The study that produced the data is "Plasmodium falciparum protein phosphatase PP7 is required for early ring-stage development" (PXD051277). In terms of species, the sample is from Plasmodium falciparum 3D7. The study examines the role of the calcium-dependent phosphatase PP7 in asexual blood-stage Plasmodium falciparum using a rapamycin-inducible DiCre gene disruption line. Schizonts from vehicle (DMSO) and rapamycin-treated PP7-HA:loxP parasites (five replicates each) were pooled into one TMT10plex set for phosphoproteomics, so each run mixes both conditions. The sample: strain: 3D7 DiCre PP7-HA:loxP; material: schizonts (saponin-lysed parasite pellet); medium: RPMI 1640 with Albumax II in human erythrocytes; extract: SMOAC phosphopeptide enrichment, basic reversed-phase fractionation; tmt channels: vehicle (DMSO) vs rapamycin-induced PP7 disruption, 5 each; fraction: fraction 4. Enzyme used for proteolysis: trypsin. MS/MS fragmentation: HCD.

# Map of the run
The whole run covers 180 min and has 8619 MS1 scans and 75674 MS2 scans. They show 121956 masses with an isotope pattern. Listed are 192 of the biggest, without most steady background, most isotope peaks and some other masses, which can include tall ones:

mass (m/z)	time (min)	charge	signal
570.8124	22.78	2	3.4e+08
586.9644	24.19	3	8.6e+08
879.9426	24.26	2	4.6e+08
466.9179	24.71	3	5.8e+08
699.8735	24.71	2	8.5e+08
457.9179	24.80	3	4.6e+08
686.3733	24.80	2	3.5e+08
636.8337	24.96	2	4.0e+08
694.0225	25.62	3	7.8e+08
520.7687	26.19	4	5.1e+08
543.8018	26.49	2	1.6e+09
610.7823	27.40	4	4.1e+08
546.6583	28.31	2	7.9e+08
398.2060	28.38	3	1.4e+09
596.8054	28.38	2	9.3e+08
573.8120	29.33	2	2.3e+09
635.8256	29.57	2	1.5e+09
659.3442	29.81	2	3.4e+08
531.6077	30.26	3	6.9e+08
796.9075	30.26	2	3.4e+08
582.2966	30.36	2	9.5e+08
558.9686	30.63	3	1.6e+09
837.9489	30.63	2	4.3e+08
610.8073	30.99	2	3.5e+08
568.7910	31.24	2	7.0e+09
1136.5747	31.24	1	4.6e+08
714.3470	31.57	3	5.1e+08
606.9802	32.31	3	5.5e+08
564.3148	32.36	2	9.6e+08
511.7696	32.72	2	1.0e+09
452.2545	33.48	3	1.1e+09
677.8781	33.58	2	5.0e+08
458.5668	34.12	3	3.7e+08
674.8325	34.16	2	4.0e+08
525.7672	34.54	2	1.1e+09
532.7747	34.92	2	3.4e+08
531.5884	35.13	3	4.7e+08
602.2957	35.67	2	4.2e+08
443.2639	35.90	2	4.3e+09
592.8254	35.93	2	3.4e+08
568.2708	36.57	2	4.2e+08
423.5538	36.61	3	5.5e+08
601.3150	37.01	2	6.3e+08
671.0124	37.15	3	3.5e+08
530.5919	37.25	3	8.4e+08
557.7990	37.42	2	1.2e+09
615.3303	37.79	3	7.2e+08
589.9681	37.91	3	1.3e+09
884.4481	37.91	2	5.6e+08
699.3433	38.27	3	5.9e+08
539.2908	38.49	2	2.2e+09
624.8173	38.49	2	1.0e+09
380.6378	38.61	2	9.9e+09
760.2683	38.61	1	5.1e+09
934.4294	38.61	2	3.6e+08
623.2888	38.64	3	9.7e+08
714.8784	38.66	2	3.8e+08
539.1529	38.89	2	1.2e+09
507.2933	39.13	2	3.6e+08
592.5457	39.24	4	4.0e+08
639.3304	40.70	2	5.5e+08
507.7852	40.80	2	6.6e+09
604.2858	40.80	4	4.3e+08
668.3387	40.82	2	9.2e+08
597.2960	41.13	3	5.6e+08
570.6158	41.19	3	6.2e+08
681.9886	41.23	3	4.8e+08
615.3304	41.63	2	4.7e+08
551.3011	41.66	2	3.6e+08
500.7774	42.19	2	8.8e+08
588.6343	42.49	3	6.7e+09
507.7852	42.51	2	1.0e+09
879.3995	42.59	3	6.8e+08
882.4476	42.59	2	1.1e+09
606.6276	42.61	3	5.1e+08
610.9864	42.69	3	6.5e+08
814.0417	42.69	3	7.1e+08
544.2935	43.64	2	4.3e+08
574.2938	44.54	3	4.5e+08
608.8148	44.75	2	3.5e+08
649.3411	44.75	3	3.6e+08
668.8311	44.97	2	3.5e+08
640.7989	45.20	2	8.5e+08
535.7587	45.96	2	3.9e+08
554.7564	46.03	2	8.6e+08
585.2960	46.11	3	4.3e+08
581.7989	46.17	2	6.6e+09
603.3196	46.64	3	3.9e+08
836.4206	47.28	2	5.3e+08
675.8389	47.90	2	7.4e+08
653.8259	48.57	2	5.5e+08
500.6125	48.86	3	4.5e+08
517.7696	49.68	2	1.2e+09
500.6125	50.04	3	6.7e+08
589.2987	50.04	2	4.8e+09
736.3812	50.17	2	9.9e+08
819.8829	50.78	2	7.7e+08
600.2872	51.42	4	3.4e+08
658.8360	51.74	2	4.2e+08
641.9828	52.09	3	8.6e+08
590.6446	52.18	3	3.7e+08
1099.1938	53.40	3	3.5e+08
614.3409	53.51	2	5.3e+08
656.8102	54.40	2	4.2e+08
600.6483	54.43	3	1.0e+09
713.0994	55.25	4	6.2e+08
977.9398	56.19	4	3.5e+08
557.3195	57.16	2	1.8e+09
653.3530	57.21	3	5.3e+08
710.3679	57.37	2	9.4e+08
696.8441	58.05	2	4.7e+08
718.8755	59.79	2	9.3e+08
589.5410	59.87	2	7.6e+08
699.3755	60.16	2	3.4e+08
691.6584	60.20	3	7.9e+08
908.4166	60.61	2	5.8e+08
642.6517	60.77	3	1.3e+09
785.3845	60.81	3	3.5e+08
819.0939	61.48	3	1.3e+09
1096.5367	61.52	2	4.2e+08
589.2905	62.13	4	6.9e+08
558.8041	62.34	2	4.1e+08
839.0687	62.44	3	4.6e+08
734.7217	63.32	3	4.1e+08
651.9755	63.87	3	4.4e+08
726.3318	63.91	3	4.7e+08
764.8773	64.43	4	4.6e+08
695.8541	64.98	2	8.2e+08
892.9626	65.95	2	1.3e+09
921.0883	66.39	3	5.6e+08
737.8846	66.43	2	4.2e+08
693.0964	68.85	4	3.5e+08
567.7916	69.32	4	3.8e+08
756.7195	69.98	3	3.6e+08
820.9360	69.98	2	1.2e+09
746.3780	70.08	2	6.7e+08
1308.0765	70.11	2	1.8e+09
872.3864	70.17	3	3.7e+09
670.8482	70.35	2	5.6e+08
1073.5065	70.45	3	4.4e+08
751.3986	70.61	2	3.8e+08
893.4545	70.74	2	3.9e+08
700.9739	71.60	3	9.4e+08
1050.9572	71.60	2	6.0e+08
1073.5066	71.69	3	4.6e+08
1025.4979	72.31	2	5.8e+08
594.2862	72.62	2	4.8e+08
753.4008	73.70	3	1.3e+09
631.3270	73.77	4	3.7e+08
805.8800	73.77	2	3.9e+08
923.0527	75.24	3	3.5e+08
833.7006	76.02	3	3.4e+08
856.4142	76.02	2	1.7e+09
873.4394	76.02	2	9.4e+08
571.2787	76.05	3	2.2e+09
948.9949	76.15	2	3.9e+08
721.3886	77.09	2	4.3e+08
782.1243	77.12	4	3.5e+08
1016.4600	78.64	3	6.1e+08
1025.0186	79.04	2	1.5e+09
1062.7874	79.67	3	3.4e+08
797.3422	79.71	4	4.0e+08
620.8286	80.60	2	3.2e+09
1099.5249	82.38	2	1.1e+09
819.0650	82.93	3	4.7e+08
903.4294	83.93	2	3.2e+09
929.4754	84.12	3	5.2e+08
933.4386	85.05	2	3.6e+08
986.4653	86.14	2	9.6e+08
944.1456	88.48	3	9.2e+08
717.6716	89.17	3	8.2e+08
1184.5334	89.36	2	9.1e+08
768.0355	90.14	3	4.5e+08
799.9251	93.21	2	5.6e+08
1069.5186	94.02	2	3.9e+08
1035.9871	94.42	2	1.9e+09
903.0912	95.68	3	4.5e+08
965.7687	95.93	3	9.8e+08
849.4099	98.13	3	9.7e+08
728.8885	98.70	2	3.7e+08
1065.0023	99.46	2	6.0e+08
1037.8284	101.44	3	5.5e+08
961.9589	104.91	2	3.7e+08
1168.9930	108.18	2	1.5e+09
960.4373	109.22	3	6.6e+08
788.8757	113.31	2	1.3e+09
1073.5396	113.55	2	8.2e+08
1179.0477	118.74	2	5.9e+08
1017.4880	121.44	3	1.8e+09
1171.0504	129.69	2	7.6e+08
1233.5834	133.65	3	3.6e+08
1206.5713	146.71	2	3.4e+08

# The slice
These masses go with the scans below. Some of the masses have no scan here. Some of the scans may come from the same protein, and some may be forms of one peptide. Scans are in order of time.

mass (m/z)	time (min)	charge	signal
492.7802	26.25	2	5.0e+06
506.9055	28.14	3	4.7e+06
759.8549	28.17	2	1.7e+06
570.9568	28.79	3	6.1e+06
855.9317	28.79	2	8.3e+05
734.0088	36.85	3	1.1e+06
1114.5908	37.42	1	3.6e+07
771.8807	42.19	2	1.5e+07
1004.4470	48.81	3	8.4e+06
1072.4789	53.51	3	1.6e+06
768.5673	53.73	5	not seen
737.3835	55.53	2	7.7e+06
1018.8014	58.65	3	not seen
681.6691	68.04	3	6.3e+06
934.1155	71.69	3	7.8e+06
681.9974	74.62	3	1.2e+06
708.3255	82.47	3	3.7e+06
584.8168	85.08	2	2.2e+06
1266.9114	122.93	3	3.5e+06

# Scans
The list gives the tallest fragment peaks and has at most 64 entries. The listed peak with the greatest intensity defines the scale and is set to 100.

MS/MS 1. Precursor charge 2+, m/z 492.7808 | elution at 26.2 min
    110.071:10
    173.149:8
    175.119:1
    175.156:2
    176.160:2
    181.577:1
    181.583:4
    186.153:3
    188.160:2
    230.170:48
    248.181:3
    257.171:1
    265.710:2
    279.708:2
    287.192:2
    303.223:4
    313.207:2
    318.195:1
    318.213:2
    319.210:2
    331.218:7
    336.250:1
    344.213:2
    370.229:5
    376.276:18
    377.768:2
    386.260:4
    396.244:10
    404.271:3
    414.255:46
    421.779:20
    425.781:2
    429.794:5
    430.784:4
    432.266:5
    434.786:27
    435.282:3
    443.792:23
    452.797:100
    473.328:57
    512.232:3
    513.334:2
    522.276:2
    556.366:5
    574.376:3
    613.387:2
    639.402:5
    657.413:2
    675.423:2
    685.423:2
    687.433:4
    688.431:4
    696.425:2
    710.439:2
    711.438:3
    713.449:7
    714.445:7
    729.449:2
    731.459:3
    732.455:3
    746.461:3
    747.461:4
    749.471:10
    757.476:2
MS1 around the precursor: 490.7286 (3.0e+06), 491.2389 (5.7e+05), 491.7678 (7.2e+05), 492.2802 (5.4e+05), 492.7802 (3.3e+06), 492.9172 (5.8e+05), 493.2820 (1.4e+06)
Peptide candidates: unknown

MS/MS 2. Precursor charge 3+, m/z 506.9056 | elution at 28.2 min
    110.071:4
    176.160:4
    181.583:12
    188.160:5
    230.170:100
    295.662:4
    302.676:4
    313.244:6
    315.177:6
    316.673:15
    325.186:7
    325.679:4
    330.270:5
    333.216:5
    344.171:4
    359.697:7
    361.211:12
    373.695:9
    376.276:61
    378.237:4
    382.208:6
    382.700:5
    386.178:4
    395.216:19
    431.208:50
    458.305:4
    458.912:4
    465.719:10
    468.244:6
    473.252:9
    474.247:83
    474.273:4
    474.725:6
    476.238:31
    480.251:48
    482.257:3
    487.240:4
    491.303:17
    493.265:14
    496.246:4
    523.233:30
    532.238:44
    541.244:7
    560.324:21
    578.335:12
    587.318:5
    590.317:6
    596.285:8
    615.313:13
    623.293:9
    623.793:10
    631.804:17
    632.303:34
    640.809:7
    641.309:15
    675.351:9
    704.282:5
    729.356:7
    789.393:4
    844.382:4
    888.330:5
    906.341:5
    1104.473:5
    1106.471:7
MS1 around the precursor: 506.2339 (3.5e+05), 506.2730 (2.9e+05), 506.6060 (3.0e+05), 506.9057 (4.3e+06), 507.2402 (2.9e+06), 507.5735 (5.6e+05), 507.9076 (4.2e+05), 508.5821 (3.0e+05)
Peptide candidates:
- [TMT6plex]-MDRNDS[Phospho]DK[TMT6plex] (confidence 99%)
Source protein: Arginyl-tRNA--protein transferase (PF3D7_0212900, O96210)
Peak annotations:
ion	m/z
y1	376.276
y2	491.303
b1	361.211
b2	476.238
b3^2	316.673
b4^2	373.695
b5^2	431.208
y2-NH3	474.273
y3-H3PO4	560.324
y4-H3PO4	675.351
y5-H3PO4	789.393
y6-H3PO4^2	473.252
b3-NH3	615.313
b4-NH3	729.356
b5-NH3	844.382
b6-H3PO4^2	465.719
b7-H3PO4^2	523.233
a1	333.216
precursor-H3PO4^3	474.247
int. DRN	386.178
cleaved tag	230.170

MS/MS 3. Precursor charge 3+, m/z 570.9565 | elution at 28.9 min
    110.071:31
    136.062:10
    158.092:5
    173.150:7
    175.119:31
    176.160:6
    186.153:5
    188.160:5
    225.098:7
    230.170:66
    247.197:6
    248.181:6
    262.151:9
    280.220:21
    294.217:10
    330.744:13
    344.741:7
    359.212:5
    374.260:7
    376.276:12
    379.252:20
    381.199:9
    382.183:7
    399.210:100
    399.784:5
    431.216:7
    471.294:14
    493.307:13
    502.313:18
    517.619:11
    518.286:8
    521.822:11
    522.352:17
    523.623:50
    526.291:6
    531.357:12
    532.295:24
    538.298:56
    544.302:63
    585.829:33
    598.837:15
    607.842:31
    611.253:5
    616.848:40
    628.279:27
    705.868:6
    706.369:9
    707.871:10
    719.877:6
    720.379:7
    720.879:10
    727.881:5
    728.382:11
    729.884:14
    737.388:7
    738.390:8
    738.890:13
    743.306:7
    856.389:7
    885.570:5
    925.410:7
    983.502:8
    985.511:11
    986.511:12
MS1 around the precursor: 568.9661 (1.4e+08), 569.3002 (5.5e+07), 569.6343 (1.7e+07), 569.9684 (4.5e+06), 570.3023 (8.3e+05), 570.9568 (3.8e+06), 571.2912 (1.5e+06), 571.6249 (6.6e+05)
Peptide candidates:
- [TMT6plex]-K[TMT6plex]TS[Phospho]LDNDHSR (confidence 98%)
Source protein: Asparagine-rich protein, putative (PF3D7_1231800, Q8I5A3)
Peak annotations:
ion	m/z
y1	175.119
y2	262.151
y3	399.210
y5	628.279
y6	743.306
y7	856.389
b1^2	294.217
b2^2	344.741
y1-NH3	158.092
y3-H2O	381.199
y3-NH3	382.183
y5-NH3	611.253
y8-H3PO4	925.410
b3-H3PO4^2	379.252
b5-H3PO4^2	493.307
b7-H3PO4^2	607.842
precursor-H3PO4^3	538.298
Imm-H	110.071
cleaved tag	230.170

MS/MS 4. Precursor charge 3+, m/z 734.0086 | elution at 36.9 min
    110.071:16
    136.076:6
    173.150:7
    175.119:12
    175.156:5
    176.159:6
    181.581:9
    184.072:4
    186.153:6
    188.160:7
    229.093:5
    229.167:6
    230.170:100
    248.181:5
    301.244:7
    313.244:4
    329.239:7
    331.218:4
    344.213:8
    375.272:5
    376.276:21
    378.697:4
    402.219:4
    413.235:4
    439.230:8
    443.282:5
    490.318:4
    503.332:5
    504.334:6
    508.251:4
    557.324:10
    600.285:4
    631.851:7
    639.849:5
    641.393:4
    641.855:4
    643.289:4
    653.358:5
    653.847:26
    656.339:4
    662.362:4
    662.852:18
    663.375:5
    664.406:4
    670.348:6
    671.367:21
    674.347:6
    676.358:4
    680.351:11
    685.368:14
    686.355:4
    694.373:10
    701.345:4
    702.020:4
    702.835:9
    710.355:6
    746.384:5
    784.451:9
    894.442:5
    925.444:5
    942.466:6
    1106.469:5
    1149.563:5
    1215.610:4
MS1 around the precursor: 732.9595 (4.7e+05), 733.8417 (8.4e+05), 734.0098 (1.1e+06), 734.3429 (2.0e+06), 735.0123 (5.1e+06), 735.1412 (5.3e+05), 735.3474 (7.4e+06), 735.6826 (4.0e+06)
Peptide candidates:
- [TMT6plex]-VNNNLIS[Phospho]SNDRNM[Oxidation]NNR (confidence 35%)
- [TMT6plex]-VNNNLISS[Phospho]NDRNM[Oxidation]NNR (confidence 35%)
Source protein: Trailer hitch homolog, putative (PF3D7_1474900, Q8IK89), if the peptide is right
Peak annotations under the best match:
ion	m/z
y1	175.119
b1	329.239
b2	443.282
b3	557.324
b4	671.367
b5	784.451
y5-CH4SO	600.285
b4-H2O	653.358
a1	301.244
precursor-H3PO4^3	701.345
cleaved tag	230.170

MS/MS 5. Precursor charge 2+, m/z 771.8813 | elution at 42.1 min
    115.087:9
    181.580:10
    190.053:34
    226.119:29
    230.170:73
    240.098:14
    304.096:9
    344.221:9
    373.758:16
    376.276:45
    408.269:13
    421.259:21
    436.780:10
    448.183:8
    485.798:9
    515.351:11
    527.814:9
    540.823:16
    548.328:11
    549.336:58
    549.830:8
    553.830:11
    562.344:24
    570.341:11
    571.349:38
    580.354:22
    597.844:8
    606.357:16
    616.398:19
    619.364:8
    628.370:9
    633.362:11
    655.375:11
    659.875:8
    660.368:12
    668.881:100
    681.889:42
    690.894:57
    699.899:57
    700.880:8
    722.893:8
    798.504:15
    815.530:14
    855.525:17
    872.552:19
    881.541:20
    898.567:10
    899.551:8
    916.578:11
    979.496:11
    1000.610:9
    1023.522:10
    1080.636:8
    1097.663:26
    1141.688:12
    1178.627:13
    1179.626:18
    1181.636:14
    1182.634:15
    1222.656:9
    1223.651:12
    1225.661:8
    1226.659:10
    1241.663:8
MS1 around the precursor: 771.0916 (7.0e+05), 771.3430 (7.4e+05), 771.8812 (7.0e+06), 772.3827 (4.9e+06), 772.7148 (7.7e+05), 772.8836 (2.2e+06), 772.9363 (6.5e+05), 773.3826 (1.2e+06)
Peptide candidates:
- [Acetyl]-M[Oxidation]NPQTS[Phospho]LTRK[TMT6plex] (confidence 95%)
Source protein: Ubiquitin-conjugating enzyme E2, putative (PF3D7_1033900, Q8IJ70)
Peak annotations:
ion	m/z
y1	376.276
b1	190.053
b2	304.096
y2-NH3	515.351
y3-NH3	616.398
y5-H3PO4	815.530
y5-H3PO4^2	408.269
y6-H3PO4	916.578
y8-H3PO4	1141.688
y8-NH3	1222.656
y8-H3PO4^2	571.349
y9-H3PO4^2	628.370
b2-CH4SO	240.098
precursor-H3PO4^2	722.893
cleaved tag	230.170
y8-NH3 13C	1223.651

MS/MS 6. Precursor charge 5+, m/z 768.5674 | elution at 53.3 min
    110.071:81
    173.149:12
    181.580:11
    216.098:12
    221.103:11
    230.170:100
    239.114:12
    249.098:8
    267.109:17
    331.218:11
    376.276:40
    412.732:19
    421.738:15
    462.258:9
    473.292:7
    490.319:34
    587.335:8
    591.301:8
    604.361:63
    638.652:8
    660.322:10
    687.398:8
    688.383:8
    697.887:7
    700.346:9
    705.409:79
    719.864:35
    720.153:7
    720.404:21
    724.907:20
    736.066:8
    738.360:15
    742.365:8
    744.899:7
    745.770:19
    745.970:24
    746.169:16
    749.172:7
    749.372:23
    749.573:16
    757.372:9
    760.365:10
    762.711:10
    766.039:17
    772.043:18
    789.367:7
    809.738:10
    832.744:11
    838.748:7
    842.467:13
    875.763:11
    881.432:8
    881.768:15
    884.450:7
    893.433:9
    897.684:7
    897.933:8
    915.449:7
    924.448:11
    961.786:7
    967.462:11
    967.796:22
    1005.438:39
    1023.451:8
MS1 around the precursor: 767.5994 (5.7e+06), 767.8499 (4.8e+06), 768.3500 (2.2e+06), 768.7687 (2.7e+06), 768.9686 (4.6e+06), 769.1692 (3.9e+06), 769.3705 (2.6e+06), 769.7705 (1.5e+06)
Peptide candidates: unassigned

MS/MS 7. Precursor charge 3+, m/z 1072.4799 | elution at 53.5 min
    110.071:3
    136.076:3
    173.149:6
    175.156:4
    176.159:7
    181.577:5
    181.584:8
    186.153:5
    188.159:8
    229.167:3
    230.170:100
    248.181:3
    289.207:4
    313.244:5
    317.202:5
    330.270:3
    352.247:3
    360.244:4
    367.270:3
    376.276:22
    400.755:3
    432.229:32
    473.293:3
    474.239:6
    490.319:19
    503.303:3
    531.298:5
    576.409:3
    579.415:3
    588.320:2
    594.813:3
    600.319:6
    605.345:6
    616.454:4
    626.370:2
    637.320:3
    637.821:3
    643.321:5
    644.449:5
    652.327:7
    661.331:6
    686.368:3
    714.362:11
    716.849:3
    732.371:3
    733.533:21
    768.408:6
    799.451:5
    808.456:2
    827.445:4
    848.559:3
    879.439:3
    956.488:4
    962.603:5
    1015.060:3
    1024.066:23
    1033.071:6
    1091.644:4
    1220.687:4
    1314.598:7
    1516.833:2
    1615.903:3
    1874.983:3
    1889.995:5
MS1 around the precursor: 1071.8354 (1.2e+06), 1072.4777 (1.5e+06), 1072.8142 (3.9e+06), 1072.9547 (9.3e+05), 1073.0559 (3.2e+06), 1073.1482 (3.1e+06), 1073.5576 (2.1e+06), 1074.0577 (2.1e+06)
Peptide candidates:
- [TMT6plex]-GK[TMT6plex]SS[Phospho]NC[Carbamidomethyl]NDETMDEQANQYDNK[TMT6plex] (confidence 55%)
- [TMT6plex]-GK[TMT6plex]S[Phospho]SNC[Carbamidomethyl]NDETMDEQANQYDNK[TMT6plex] (confidence 35%)
Source protein: Midasin (PF3D7_1434500, Q8ILB9)
Peak annotations under the best match:
ion	m/z
y1	376.276
y2	490.319
y3	605.345
y4	768.408
b2	644.449
y2-NH3	473.293
y3-NH3	588.320
y5-NH3	879.439
b4-H3PO4^2	400.755
b7-H3PO4^2	594.813
b8-H3PO4^2	652.327
b9-H3PO4^2	716.849
a2	616.454
Imm-Y	136.076
cleaved tag	230.170

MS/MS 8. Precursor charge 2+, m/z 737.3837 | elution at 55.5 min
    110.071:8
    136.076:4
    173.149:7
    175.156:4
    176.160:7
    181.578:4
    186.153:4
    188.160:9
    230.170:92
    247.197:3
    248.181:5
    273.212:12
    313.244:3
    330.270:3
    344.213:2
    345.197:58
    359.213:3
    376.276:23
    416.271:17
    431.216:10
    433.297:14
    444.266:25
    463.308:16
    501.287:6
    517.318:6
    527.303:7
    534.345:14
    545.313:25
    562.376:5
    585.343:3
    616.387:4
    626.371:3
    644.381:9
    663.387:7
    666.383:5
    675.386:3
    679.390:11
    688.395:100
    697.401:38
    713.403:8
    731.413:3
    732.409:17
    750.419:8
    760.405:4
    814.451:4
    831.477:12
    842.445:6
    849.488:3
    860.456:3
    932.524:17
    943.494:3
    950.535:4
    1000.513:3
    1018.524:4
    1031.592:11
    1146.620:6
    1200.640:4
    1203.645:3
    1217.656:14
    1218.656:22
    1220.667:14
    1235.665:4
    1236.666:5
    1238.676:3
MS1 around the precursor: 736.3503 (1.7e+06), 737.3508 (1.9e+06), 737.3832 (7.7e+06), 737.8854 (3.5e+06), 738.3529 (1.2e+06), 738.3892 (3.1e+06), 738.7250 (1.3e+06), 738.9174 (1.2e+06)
Peptide candidates:
- [TMT6plex]-DVTVS[Phospho]ETGK[TMT6plex] (confidence 99%)
Source protein: Trailer hitch homolog, putative (PF3D7_1474900, Q8IK89)
Peak annotations:
ion	m/z
y1	376.276
y2	433.297
y3	534.345
y4	663.387
b1	345.197
b2	444.266
b3	545.313
b4	644.381
y5-H3PO4	732.409
y6-H3PO4	831.477
y7-H3PO4	932.524
y8-H3PO4	1031.592
b3-H2O	527.303
b4-H2O	626.371
b5-H3PO4	713.403
b6-H3PO4	842.445
b7-H3PO4	943.494
b8-H3PO4	1000.513
a2	416.271
a3	517.318
a4	616.387
precursor-H3PO4^2	688.395
cleaved tag	230.170

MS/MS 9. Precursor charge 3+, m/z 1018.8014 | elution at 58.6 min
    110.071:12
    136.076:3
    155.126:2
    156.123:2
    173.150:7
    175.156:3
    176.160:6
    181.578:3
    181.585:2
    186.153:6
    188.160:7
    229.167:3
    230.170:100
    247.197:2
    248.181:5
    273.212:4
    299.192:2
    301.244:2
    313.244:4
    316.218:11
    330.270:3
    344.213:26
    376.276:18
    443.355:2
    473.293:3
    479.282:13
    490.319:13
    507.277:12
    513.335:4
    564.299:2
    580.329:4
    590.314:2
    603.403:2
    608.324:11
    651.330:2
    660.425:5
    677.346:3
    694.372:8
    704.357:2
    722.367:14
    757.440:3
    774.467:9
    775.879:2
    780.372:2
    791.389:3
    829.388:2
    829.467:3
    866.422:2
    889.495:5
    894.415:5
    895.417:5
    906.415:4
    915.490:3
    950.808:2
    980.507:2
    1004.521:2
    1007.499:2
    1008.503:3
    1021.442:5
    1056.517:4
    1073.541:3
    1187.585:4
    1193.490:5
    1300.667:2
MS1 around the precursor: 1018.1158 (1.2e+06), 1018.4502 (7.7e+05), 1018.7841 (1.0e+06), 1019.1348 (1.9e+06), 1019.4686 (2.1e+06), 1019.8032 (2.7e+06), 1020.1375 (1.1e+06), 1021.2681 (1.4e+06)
Peptide candidates: unassigned

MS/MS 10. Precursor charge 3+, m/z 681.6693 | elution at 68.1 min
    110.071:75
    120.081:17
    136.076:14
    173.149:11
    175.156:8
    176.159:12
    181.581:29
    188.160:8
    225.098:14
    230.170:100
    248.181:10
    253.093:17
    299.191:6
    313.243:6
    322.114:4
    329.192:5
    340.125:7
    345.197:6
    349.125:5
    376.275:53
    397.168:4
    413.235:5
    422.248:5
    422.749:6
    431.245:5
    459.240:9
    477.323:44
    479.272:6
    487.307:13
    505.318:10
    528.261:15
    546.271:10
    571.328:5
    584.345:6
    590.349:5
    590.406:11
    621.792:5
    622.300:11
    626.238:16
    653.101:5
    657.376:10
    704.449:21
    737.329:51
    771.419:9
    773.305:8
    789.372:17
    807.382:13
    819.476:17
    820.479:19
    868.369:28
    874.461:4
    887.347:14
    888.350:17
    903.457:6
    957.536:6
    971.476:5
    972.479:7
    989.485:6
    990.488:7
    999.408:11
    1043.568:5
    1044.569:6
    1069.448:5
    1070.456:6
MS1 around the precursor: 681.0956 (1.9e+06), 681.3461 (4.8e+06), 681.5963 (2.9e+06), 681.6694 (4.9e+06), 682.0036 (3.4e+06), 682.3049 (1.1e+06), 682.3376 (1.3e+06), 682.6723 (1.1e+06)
Peptide candidates:
- [TMT6plex]-S[Phospho]NDFNISHDNITK[TMT6plex] (confidence 99%)
Source protein: Midasin (PF3D7_1434500, Q8ILB9)
Peak annotations:
ion	m/z
y1	376.275
y2	477.323
y3	590.406
y4	704.449
y5	819.476
y7	1043.568
b1	397.168
b3	626.238
b4	773.305
b5	887.347
b2-H3PO4	413.235
b3-H3PO4	528.261
b5-H3PO4	789.372
b7-H3PO4	989.485
b7-H2O	1069.448
int. SHD-H2O	322.114
int. SHD	340.125
Imm-H	110.071
Imm-F	120.081
cleaved tag	230.170
b7-H3PO4 13C	990.488

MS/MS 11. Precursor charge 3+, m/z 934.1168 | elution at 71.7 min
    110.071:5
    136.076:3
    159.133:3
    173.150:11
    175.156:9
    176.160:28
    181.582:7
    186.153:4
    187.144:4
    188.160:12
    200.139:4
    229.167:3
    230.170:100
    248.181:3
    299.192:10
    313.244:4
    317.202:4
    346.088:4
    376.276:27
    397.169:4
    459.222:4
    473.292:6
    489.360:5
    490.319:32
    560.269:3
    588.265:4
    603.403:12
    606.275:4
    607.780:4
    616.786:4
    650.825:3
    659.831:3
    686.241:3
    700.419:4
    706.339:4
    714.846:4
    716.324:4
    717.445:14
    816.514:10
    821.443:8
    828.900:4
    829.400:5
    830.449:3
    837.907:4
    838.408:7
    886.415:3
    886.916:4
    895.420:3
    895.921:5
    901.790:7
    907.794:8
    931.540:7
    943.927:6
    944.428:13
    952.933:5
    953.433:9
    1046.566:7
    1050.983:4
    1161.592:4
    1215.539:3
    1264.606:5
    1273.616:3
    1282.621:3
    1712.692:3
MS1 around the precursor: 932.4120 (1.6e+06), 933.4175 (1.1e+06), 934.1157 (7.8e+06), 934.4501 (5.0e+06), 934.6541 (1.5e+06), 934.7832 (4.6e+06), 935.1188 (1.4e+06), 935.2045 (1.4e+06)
Peptide candidates:
- [TMT6plex]-S[Phospho]C[Carbamidomethyl]EQNRNNITLDDDVNINK[TMT6plex] (confidence 85%)
- [TMT6plex]-SC[Carbamidomethyl]EQNRNNIT[Phospho]LDDDVNINK[TMT6plex] (confidence 15%)
Source protein: Arginyl-tRNA--protein transferase (PF3D7_0212900, O96210)
Peak annotations under the best match:
ion	m/z
y1	376.276
y2	490.319
y3	603.403
y4	717.445
y5	816.514
y6	931.540
y7	1046.566
y8	1161.592
b1	397.169
b3	686.241
y2-NH3	473.292
y4-NH3	700.419
b2-H3PO4	459.222
b3-H3PO4	588.265
b4-H3PO4	716.324
b8-H3PO4^2	607.780
b10-H3PO4^2	714.846
b12-H3PO4^2	828.900
b13-H3PO4^2	886.415
b14-H3PO4^2	943.927
int. DDD	346.088
cleaved tag	230.170
b12-H3PO4^2 13C	829.400
b13-H3PO4^2 13C	886.916
b14-H3PO4^2 13C	944.428

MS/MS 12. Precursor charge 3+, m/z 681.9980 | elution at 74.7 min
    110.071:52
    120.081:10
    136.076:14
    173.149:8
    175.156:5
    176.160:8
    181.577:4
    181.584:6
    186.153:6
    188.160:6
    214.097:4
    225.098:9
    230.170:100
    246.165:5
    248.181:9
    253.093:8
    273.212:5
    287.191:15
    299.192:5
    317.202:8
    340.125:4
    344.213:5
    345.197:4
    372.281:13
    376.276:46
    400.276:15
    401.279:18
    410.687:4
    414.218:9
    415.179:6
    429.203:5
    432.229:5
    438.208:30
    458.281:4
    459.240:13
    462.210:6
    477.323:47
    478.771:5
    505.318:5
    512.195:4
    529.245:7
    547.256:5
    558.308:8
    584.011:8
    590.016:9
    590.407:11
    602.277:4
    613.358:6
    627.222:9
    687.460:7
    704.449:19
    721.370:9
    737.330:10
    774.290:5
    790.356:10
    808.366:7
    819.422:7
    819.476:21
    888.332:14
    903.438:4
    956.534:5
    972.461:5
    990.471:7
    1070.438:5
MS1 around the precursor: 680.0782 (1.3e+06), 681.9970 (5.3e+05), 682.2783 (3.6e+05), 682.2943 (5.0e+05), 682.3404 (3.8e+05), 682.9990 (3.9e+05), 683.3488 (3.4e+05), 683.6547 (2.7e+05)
Compared with scan 10, the neutral mass is about 0.99 Da heavier. Recurring here: scan 10's y1, y2, y3, y4 and y5. Moved by the same mass: that scan's b3 to 627.222, b4 to 774.290, b5 to 888.332.
Peptide candidates:
- [TMT6plex]-S[Phospho]N[Deamidated]DFNISHDNITK[TMT6plex] (confidence 60%)
Source protein: Midasin (PF3D7_1434500, Q8ILB9), if the peptide is right
Peak annotations:
ion	m/z
y1	376.276
y2	477.323
y3	590.407
y4	704.449
y5	819.476
y6	956.534
y6^2	478.771
b2	512.195
b3	627.222
b4	774.290
b5	888.332
y3-NH3^2	287.191
y4-NH3^2	344.213
b2-H3PO4	414.218
b3-H3PO4	529.245
b5-H3PO4	790.356
b6-H3PO4	903.438
b7-H3PO4	990.471
b7-H2O	1070.438
int. SH	225.098
int. HD	253.093
int. SHD	340.125
Imm-H	110.071
Imm-F	120.081
cleaved tag	230.170

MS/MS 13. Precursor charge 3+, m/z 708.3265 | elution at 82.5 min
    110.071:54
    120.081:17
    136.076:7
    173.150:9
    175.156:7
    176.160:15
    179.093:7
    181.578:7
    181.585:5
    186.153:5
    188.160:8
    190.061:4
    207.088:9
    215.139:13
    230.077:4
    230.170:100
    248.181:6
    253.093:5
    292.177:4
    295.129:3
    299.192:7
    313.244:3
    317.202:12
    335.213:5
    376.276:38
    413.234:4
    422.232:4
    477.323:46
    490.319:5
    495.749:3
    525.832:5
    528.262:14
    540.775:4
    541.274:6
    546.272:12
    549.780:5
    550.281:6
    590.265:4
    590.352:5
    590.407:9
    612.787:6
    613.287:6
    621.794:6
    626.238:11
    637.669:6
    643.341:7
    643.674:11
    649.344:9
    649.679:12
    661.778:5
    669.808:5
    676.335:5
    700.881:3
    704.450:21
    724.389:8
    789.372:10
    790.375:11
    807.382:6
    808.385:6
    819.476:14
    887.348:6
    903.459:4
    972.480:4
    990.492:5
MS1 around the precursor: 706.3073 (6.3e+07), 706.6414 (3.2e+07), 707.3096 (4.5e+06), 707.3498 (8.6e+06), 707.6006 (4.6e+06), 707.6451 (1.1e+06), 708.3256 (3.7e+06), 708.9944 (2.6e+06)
Against scan 10, this peptide measures about 79.97 Da heavier. Shared peaks include scan 10's b3, b5, y1, y2, y3, y4 and y5.
Peptide candidates:
- [TMT6plex]-S[Phospho]NDFNIS[Phospho]HDNITK[TMT6plex] (confidence 99%)
Source protein: Midasin (PF3D7_1434500, Q8ILB9)
Peak annotations:
ion	m/z
y1	376.276
y2	477.323
y3	590.407
y4	704.450
y5	819.476
b3	626.238
b5	887.348
b2-H3PO4	413.234
b3-H3PO4	528.262
b5-H3PO4	789.372
Imm-H	110.071
Imm-F	120.081
cleaved tag	230.170

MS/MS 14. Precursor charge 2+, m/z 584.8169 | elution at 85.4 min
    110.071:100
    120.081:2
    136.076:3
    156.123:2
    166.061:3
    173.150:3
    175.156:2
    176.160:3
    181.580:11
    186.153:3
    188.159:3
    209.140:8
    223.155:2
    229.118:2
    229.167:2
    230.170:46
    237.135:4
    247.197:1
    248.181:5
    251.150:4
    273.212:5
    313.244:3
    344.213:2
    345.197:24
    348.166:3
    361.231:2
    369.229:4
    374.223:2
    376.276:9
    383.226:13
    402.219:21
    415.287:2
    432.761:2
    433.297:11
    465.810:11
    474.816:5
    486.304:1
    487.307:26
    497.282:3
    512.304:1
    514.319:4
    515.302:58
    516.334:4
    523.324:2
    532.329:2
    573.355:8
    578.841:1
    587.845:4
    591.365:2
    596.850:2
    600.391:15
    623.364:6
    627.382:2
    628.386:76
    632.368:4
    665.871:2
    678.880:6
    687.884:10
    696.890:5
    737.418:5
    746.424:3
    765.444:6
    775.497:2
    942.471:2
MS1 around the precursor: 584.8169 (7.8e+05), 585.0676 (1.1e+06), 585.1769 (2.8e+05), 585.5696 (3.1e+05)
Peptide candidates: unknown

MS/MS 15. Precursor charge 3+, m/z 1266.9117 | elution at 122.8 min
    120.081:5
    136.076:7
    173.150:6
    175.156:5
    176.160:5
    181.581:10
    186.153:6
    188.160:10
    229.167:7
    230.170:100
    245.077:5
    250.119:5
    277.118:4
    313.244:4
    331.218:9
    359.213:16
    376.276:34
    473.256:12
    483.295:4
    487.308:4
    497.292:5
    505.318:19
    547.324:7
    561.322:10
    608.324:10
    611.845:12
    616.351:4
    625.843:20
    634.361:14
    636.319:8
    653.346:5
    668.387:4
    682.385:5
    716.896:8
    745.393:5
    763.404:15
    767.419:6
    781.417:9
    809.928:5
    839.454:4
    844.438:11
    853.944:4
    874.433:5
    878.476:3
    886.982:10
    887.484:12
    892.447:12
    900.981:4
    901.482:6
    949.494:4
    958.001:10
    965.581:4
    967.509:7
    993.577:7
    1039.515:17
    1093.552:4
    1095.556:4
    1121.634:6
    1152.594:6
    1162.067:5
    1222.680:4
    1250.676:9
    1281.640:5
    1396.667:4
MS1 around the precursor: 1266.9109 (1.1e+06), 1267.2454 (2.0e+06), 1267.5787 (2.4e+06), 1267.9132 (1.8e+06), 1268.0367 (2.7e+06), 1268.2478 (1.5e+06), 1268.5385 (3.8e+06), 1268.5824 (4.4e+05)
Peptide candidates:
- [TMT6plex]-ENYK[TMT6plex]QEIS[Phospho]EGS[Phospho]INYEDELFEEEEK[TMT6plex] (confidence 55%)
- [TMT6plex]-ENYK[TMT6plex]QEIS[Phospho]EGSINY[Phospho]EDELFEEEEK[TMT6plex] (confidence 40%)
Source protein: Midasin (PF3D7_1434500, Q8ILB9)
Peak annotations under the best match:
ion	m/z
y1	376.276
y2	505.318
y3	634.361
y4	763.404
y5	892.447
y6	1039.515
y7	1152.594
y8	1281.640
y9	1396.667
b1	359.213
b2	473.256
b3	636.319
b4	993.577
b4^2	497.292
b5	1121.634
b5^2	561.322
b6	1250.676
b6^2	625.843
b7^2	682.385
y2-H2O	487.308
y3-H2O	616.351
y4-H2O	745.393
y5-H2O	874.433
b8-H3PO4^2	716.896
b9-H3PO4^2	781.417
b10-H3PO4^2	809.928
a1	331.218
a3	608.324
a4	965.581
a6	1222.680
int. ED	245.077
int. FE	277.118
Imm-F	120.081
Imm-Y	136.076
cleaved tag	230.170

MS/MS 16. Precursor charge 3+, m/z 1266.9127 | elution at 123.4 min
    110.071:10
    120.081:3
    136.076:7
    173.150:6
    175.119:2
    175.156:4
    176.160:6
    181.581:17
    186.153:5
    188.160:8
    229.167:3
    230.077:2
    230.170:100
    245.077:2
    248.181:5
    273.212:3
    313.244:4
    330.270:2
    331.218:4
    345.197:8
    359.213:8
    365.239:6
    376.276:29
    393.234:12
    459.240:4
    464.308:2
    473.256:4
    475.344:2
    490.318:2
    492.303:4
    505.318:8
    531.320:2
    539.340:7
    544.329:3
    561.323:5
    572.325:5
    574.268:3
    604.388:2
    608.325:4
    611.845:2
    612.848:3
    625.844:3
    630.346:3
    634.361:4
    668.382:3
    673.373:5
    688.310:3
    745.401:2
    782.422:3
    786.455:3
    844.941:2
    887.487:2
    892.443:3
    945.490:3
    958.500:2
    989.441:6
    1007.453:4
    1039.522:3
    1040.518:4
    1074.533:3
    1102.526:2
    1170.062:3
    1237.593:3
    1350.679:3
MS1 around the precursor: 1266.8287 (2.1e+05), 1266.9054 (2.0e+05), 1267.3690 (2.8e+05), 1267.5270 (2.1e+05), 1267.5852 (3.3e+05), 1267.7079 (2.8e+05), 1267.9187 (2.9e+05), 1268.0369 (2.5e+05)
Peptide candidates:
- [TMT6plex]-ENYK[TMT6plex]QEIS[Phospho]EGS[Phospho]INYEDELFEEEEK[TMT6plex] (confidence 40%)
- [TMT6plex]-ENYK[TMT6plex]QEISEGS[Phospho]INY[Phospho]EDELFEEEEK[TMT6plex] (confidence 25%)
- [TMT6plex]-ENYK[TMT6plex]QEIS[Phospho]EGSINY[Phospho]EDELFEEEEK[TMT6plex] (confidence 20%)
Source protein: Midasin (PF3D7_1434500, Q8ILB9)
Peak annotations under the best match:
ion	m/z
y1	376.276
y2	505.318
y3	634.361
y5	892.443
y6	1039.522
b1	359.213
b2	473.256
b5^2	561.323
b6^2	625.844
a1	331.218
a3	608.325
Imm-F	120.081
Imm-Y	136.076
cleaved tag	230.170

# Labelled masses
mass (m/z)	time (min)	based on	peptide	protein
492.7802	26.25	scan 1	unknown	-
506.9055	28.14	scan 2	[TMT6plex]-MDRNDS[Phospho]DK[TMT6plex]	Arginyl-tRNA--protein transferase (O96210)
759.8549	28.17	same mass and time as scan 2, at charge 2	[TMT6plex]-MDRNDS[Phospho]DK[TMT6plex]	Arginyl-tRNA--protein transferase (O96210)
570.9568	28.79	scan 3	[TMT6plex]-K[TMT6plex]TS[Phospho]LDNDHSR	Asparagine-rich protein, putative (Q8I5A3)
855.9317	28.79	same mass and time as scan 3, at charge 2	[TMT6plex]-K[TMT6plex]TS[Phospho]LDNDHSR	Asparagine-rich protein, putative (Q8I5A3)
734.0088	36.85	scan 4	[TMT6plex]-VNNNLIS[Phospho]SNDRNM[Oxidation]NNR (only a guess)	Trailer hitch homolog, putative (Q8IK89), if the peptide is right
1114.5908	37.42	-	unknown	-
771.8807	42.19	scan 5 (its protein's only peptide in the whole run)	[Acetyl]-M[Oxidation]NPQTS[Phospho]LTRK[TMT6plex]	Ubiquitin-conjugating enzyme E2, putative (Q8IJ70) (rests on one peptide)
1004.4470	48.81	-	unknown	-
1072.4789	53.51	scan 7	[TMT6plex]-GK[TMT6plex]SS[Phospho]NC[Carbamidomethyl]NDETMDEQANQYDNK[TMT6plex] (site uncertain)	Midasin (Q8ILB9)
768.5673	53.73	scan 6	unknown	-
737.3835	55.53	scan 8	[TMT6plex]-DVTVS[Phospho]ETGK[TMT6plex]	Trailer hitch homolog, putative (Q8IK89)
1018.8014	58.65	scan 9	unknown	-
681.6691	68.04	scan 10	[TMT6plex]-S[Phospho]NDFNISHDNITK[TMT6plex]	Midasin (Q8ILB9)
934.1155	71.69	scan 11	[TMT6plex]-S[Phospho]C[Carbamidomethyl]EQNRNNITLDDDVNINK[TMT6plex] (site uncertain)	Arginyl-tRNA--protein transferase (O96210)
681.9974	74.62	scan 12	[TMT6plex]-S[Phospho]N[Deamidated]DFNISHDNITK[TMT6plex] (uncertain)	Midasin (Q8ILB9), if the peptide is right
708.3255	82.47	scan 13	[TMT6plex]-S[Phospho]NDFNIS[Phospho]HDNITK[TMT6plex]	Midasin (Q8ILB9)
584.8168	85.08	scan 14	unknown	-
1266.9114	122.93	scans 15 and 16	[TMT6plex]-ENYK[TMT6plex]QEIS[Phospho]EGS[Phospho]INYEDELFEEEEK[TMT6plex] (site uncertain)	Midasin (Q8ILB9)

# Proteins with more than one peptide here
- Scans 2 and 11: 2 peptides of Arginyl-tRNA--protein transferase (PF3D7_0212900, O96210). These scans cover residues 16-23 and 55-73 of its 365 residues.
- Scans 7, 10, 13, 15 and 16: 3 peptides of Midasin (PF3D7_1434500, Q8ILB9). These scans cover residues 7014-7026, 7296-7319 and 7436-7456 of its 8105 residues. Scan 12 may belong here too.